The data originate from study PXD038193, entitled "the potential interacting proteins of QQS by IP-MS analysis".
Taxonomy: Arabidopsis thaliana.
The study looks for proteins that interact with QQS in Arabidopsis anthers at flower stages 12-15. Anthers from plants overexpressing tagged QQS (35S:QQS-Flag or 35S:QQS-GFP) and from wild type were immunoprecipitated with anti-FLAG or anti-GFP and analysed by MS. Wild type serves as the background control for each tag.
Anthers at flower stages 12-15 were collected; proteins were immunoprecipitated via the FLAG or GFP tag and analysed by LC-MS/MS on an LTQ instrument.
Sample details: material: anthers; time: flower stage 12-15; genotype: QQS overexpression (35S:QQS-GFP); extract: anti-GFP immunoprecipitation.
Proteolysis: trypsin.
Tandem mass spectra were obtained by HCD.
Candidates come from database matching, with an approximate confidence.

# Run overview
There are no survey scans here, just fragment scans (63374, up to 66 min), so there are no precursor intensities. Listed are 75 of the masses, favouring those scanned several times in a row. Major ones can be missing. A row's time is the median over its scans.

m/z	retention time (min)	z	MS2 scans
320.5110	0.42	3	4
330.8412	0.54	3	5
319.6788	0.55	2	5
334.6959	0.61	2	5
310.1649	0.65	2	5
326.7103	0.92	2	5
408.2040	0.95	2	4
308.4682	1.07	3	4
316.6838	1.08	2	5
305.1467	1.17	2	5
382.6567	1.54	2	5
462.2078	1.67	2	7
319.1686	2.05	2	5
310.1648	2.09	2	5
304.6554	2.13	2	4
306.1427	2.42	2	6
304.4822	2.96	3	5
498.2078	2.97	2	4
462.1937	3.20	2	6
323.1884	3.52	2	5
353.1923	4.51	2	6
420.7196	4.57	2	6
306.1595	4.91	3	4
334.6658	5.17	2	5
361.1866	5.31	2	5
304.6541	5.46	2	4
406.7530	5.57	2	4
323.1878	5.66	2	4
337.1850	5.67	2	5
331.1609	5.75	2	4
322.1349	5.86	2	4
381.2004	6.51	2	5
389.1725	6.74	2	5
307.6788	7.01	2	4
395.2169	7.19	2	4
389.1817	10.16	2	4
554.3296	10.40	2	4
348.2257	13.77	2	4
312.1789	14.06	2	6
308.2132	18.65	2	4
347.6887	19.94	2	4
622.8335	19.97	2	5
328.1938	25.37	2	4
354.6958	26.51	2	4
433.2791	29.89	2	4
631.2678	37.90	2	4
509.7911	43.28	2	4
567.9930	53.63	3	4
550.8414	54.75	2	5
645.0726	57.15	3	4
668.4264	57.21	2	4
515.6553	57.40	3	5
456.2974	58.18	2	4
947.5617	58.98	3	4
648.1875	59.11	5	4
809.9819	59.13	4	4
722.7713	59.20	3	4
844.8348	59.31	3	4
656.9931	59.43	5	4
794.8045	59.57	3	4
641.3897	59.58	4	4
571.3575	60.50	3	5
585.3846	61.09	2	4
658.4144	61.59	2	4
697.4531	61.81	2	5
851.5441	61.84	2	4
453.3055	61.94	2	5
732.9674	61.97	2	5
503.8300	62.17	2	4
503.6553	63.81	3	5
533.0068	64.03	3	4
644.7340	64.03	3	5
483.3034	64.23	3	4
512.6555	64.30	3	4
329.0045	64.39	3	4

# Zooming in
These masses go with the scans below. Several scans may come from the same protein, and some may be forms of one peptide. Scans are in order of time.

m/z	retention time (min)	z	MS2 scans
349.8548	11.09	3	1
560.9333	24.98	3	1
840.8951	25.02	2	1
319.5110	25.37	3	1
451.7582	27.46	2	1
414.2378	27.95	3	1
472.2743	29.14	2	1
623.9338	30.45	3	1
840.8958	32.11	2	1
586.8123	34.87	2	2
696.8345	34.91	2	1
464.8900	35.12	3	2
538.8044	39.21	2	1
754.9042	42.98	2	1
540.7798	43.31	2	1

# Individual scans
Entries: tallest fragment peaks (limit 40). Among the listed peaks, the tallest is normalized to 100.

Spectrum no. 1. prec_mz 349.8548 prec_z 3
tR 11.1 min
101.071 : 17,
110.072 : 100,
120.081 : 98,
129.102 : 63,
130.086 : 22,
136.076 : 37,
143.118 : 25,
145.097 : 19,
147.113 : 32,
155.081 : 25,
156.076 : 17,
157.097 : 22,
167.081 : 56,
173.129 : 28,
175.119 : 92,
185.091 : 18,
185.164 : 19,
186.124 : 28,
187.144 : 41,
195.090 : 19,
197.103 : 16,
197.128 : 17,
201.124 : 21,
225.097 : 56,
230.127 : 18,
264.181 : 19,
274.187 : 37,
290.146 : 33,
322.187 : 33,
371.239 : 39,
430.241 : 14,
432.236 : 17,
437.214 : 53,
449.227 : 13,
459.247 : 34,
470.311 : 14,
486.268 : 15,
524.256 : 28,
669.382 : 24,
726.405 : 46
Best candidate: PSHGPIHFR (99%)
Assignments:
110.07	imm H
120.08	imm F
175.12	y1
225.10	int SH
167.08	b2-H2O
726.41	y6
459.25	y3
322.19	y2
155.08	int GP
669.38	y5
157.10	a2
195.09	int HG
185.09	b2
230.13	y3++
432.24	y7++
197.10	int SH-CO

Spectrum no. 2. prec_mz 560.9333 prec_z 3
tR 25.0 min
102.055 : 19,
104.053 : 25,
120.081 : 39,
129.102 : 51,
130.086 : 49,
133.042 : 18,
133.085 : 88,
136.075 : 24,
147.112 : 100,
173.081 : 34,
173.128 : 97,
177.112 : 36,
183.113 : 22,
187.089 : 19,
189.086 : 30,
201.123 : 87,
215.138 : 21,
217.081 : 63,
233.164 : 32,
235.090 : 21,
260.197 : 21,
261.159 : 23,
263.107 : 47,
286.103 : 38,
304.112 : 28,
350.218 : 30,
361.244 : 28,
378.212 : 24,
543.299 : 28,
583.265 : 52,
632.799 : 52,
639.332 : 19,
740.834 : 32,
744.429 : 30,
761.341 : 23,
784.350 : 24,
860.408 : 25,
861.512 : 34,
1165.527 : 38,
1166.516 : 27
Best candidate: LSSEVGW[Dioxidation]NHYDTIK (85%)
Assignments:
147.11	y1
173.13	a2
201.12	b2
217.08	int SE
583.27	y9++
632.80	y10++
129.10	y1-H2O
130.09	y1-NH3
1165.53	y9
286.10	int SSE-H2O
740.83	y12++
189.09	int SE-CO
304.11	int SSE
361.24	y3
784.35	y13++
136.08	imm Y
183.11	b2-H2O
215.14	int TI
260.20	y2
102.06	imm E
639.33	y5

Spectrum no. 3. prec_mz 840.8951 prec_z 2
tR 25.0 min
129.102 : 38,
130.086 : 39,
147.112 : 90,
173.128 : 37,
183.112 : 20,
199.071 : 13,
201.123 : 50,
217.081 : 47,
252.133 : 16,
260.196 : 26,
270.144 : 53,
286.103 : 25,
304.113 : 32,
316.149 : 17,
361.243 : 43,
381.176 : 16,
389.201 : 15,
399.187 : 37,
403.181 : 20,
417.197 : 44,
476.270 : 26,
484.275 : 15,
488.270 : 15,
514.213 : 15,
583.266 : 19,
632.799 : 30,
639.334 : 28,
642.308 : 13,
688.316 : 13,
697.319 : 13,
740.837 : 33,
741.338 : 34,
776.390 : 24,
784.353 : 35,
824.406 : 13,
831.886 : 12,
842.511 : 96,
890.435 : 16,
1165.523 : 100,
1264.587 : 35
The same neutral mass as scan 2, at another charge and at about the same time. Recurring here: that scan's y2, y3, y5, y9, y9++, y10++, y12++ and y13++.
Best candidate: LSSEVGW[Dioxidation]NHYDTIK (90%)
Assignments:
1165.52	y9
147.11	y1
270.14	b3-H2O
201.12	b2
217.08	int SE
417.20	b4
361.24	y3
130.09	y1-NH3
129.10	y1-H2O
399.19	b4-H2O
173.13	a2
1264.59	y10
784.35	y13++
741.34	y12++ isotope
740.84	y12++
304.11	int SSE
632.80	y10++
639.33	y5
260.20	y2
476.27	y4
286.10	int SSE-H2O
776.39	y6
403.18	int SSEV
183.11	b2-H2O
583.27	y9++
316.15	int SEV
890.44	y7
389.20	a4
697.32	y11++
199.07	int SE-H2O
688.32	y11-H2O++
831.89	precursor-H2O++

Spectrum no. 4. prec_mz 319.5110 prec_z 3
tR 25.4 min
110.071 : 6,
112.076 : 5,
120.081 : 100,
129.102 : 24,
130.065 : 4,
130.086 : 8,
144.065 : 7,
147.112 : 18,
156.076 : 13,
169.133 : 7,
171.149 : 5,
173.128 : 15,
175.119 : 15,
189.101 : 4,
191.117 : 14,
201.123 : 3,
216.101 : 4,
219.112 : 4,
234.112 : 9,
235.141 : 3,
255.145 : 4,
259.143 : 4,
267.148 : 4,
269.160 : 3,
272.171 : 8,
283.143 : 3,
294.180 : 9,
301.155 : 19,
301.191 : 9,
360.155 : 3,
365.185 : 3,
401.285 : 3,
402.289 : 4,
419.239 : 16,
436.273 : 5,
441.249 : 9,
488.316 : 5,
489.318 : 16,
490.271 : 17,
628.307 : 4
Best candidate: SLKPFDLH (55%)
Assignments:
120.08	imm F
173.13	a2
156.08	y1
110.07	imm H
628.31	y5
201.12	b2
360.16	int PFD
269.16	y2

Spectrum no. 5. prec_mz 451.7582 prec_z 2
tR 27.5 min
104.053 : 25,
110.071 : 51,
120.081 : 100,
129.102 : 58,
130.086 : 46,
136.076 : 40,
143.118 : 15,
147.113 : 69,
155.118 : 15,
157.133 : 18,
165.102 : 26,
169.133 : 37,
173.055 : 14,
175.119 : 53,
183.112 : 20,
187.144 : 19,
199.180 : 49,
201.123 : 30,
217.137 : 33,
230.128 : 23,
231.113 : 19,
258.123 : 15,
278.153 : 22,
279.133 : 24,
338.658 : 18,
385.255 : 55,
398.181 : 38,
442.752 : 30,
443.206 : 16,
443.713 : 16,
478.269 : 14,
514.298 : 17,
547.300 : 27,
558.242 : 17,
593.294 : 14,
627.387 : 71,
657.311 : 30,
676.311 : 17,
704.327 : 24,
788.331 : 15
Best candidate: QFLEPIR (99%)
Assignments:
120.08	imm F
627.39	y5
385.26	y3
175.12	y1
442.75	precursor-H2O++
514.30	y4
258.12	b2-H2O

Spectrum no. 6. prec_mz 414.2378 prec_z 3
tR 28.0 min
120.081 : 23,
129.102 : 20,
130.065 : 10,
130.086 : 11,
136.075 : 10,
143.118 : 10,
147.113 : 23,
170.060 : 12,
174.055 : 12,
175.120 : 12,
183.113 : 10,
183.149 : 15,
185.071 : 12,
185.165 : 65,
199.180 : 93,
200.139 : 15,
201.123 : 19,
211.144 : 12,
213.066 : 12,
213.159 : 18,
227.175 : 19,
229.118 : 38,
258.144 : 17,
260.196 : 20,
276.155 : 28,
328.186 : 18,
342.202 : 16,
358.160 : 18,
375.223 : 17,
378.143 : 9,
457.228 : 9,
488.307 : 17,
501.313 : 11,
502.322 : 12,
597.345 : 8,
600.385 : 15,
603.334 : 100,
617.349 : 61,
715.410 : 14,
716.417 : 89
Best candidate: NITTTITALHR (60%); else IDLVPREAAEK (10%)
The fragments do not clearly separate these candidates.
Assignments, assuming the first:
200.14	a2
175.12	y1
597.35	y5

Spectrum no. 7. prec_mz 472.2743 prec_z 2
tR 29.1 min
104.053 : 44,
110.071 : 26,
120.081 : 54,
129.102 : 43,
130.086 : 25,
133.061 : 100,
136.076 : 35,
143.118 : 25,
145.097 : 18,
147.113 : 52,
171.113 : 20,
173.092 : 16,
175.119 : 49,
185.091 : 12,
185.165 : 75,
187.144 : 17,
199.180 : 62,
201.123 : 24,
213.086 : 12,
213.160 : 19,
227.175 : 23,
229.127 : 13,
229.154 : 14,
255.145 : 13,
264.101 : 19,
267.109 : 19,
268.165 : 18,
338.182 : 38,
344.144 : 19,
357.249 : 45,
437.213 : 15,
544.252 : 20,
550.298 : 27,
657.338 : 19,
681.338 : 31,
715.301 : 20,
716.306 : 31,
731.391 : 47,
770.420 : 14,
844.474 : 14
Best candidate: LVVEDLQK (25%); else VIDSPATLK (20%); else VLDIDLQK (15%)
The fragments do not clearly separate these candidates.
Assignments, assuming the first:
185.17	a2
147.11	y1
731.39	y6
129.10	y1-H2O
130.09	y1-NH3
213.16	b2

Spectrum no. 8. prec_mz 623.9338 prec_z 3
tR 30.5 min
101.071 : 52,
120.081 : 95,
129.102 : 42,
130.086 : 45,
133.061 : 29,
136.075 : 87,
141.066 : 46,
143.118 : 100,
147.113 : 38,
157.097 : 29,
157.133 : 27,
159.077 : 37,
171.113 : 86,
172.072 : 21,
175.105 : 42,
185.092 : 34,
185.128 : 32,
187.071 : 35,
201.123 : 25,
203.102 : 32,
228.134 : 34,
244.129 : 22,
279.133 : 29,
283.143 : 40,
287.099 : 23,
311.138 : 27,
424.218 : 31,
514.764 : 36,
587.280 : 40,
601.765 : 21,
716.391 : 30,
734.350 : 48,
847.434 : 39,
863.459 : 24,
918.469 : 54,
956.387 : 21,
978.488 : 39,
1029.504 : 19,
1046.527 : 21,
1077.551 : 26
Best candidate: ADGNFYFVDADHC[Carbamidomethyl]PNK (90%)
Assignments:
120.08	imm F
136.08	imm Y
130.09	y1-NH3
129.10	y1-H2O
147.11	y1
159.08	a2
187.07	b2
287.10	int DGN
244.13	y2-NH3
601.77	y10++
956.39	y8
Probable co-eluting peptide: TTQALFYNYK, 2+, precursor 624.82. Ions: b2 203.10, y3 424.22, y4 587.28, y5 734.35, y6 847.43, y7 918.47, y8 1046.53

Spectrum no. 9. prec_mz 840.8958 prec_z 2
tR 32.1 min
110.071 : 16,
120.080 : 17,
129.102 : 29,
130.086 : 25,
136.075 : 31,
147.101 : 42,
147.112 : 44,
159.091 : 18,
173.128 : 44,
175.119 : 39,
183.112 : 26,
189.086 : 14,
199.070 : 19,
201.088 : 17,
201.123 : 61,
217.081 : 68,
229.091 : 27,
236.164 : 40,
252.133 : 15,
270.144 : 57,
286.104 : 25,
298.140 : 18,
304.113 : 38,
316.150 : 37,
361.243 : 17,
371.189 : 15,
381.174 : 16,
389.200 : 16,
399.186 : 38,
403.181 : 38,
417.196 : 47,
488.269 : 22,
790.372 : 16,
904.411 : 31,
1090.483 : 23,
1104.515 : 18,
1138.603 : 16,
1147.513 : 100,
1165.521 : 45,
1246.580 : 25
Best candidate: LSSEVGW[Dioxidation]NHYDTIK (30%)
Assignments:
1147.51	y9-H2O
217.08	int SE
201.12	b2
270.14	b3-H2O
417.20	b4
1165.52	y9
173.13	a2
147.11	y1
304.11	int SSE
399.19	b4-H2O
403.18	int SSEV
316.15	int SEV
136.08	imm Y
129.10	y1-H2O
183.11	b2-H2O
130.09	y1-NH3
1246.58	y10-H2O
286.10	int SSE-H2O
1090.48	y8-H2O
199.07	int SE-H2O
159.09	imm W
298.14	int SEV-H2O
361.24	y3
110.07	imm H
389.20	a4
189.09	int SE-CO

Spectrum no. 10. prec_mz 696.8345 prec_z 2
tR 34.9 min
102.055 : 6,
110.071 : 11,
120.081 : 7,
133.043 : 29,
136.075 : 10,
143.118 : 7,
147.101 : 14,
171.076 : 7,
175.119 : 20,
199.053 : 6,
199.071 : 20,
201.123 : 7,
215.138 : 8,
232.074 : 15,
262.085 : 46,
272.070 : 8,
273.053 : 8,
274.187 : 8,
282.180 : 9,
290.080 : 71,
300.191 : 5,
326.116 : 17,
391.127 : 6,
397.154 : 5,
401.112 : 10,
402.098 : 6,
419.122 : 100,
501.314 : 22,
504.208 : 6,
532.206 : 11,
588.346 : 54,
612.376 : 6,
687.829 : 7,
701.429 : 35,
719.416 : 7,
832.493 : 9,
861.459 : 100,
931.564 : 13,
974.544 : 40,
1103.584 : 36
Best candidate: C[Carbamidomethyl]EEIC[Carbamidomethyl]LSGGLVR (99%)
Assignments:
861.46	y8
419.12	b3
290.08	b2
588.35	y6
262.09	a2
974.54	y9
1103.58	y10
701.43	y7
133.04	a1
501.31	y5
175.12	y1
532.21	b4
401.11	b3-H2O
274.19	y2
272.07	b2-H2O
687.83	precursor-H2O++
201.12	int LS
504.21	a4
102.06	imm E
391.13	a3

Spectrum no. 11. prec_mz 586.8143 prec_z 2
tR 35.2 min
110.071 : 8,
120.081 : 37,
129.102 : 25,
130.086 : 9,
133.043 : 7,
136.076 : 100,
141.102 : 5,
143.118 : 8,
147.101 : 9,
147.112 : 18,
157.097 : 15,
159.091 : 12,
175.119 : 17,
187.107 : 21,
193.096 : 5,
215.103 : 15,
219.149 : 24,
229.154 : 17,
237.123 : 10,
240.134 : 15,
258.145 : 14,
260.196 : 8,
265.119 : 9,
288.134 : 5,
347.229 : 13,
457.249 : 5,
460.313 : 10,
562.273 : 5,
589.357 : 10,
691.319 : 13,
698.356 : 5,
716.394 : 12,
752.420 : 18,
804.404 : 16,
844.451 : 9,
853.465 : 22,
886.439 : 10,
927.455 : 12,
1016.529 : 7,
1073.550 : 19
Best candidate: VGYTYELSLK (99%)
Assignments:
136.08	imm Y
129.10	a2
853.47	y7
1073.55	y9
147.11	y1
752.42	y6
157.10	b2
347.23	y3
589.36	y5
237.12	int YT-CO
460.31	y4
130.09	y1-NH3
265.12	int YT
260.20	y2
1016.53	y8

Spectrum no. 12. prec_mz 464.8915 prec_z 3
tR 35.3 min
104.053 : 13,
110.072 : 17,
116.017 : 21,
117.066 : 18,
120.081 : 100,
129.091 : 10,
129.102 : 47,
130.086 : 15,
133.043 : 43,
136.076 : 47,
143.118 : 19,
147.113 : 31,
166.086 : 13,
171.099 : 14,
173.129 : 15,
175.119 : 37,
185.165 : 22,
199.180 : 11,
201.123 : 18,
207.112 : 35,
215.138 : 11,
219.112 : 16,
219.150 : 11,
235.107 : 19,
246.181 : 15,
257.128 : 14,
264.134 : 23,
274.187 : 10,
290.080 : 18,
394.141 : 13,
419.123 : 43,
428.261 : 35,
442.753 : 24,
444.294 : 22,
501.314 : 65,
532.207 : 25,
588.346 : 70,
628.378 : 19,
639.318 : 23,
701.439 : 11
Same neutral mass as scan 10, in a different charge state and at about the same time. The peaks in common include that scan's b2, b3, b4, y1, y2, y5 and y6.
Best candidate: C[Carbamidomethyl]EEIC[Carbamidomethyl]LSGGLVR (99%)
Assignments:
588.35	y6
501.31	y5
133.04	a1
419.12	b3
175.12	y1
532.21	b4
444.29	y4
290.08	b2
274.19	y2

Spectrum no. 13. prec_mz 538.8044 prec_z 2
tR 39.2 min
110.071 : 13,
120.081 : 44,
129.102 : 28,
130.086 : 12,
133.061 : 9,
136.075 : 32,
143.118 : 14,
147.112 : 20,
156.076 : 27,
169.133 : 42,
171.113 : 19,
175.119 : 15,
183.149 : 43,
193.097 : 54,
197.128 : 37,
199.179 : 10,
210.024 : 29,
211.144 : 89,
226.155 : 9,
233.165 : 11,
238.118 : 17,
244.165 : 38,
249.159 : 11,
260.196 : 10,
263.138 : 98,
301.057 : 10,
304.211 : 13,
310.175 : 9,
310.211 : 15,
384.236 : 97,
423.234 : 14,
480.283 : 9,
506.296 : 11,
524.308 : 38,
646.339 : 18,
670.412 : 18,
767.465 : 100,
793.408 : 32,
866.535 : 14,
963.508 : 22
Best candidate: LGLFEQELK (99%)
Assignments:
120.08	imm F
793.41	y6
129.10	y1-H2O
963.51	y8
147.11	y1
171.11	b2
646.34	y5
143.12	a2
130.09	y1-NH3
260.20	y2

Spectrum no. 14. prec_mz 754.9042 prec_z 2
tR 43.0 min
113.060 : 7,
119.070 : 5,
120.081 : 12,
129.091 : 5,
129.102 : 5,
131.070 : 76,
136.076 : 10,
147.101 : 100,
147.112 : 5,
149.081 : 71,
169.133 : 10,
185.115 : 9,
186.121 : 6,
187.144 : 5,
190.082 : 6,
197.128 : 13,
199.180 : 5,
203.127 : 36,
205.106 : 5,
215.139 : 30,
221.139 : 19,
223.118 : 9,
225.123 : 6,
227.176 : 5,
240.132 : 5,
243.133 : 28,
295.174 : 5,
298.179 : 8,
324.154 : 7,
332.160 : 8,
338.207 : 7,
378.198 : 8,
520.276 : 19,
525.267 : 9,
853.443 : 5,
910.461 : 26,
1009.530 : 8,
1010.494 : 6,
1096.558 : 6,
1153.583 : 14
Best candidate: ELLGSVGSLQFSSGK (99%)
Assignments:
215.14	a2
243.13	b2
910.46	y9
1153.58	y12
120.08	imm F
525.27	y5
378.20	y4
1009.53	y10
338.21	b3-H2O
225.12	b2-H2O
1096.56	y11
129.10	y1-H2O
853.44	y8
147.11	y1

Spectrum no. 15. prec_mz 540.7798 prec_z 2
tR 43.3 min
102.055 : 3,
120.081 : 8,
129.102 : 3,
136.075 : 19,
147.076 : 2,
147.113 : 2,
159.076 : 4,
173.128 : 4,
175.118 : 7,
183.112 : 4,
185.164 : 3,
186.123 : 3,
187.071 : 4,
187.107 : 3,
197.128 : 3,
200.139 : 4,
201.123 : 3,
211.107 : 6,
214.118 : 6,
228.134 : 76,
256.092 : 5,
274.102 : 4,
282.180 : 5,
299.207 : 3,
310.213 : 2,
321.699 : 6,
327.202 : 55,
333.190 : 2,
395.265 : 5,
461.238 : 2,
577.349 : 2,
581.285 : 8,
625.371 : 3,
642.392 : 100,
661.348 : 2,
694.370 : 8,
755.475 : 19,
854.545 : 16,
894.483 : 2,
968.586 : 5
Best candidate: DASLLFC[Carbamidomethyl]VR (90%)
Assignments:
120.08	imm F
581.29	y4
694.37	y5
175.12	y1
256.09	b3-H2O
274.10	b3
159.08	a2
187.07	b2
894.48	y7
Probable co-eluting peptide: INVIPVLASR, 2+, precursor 541.34. Ions: b2 228.13, b3 327.20, y6 642.39, y7 755.48, y8 854.55, y9 968.59

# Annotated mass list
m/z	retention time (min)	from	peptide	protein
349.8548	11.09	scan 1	PSHGPIHFR	RPL13AA (or a close relative)
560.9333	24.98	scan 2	LSSEVGW[Dioxidation]NHYDTIK	RPL13AA (or a close relative)
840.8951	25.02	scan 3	LSSEVGW[Dioxidation]NHYDTIK	RPL13AA (or a close relative)
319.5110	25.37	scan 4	SLKPFDLH (uncertain)	PDH-E1 BETA, if the peptide is right
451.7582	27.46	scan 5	QFLEPIR	Activator of Hsp90 ATPase AHSA1-like N-terminal domain-containing protein (A0A178UFG4)
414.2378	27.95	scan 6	NITTTITALHR (uncertain)	VPS53, if the peptide is right
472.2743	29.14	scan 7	LVVEDLQK (only a guess)	-
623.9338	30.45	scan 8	ADGNFYFVDADHC[Carbamidomethyl]PNK	Transmembrane protein (A0A178VR57)
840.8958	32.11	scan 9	LSSEVGW[Dioxidation]NHYDTIK (only a guess)	RPL13AA (or a close relative), if the peptide is right
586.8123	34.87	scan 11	VGYTYELSLK	Activator of Hsp90 ATPase AHSA1-like N-terminal domain-containing protein (A0A178UFG4)
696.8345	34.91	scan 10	C[Carbamidomethyl]EEIC[Carbamidomethyl]LSGGLVR	RPL13AA (or a close relative)
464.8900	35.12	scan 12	C[Carbamidomethyl]EEIC[Carbamidomethyl]LSGGLVR	RPL13AA (or a close relative)
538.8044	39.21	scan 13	LGLFEQELK	Activator of Hsp90 ATPase AHSA1-like N-terminal domain-containing protein (A0A178UFG4)
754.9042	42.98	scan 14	ELLGSVGSLQFSSGK	Activator of Hsp90 ATPase AHSA1-like N-terminal domain-containing protein (A0A178UFG4)
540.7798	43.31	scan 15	DASLLFC[Carbamidomethyl]VR	RPN1B

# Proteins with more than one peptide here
- Scans 1, 2, 3, 10 and 12: 3 peptides of Large ribosomal subunit protein uL13z (RPL13AA, Q9SFU1). These scans cover residues 43-54, 71-79 and 146-159 of its 206 residues. Each could also come from a close relative. Scan 9 may belong here too.
- Scans 5, 11, 13 and 14: 4 peptides of Activator of Hsp90 ATPase AHSA1-like N-terminal domain-containing protein (At5g58110, A0A178UFG4). These scans cover residues 73-87, 111-120, 177-183 and 186-194 of its 196 residues.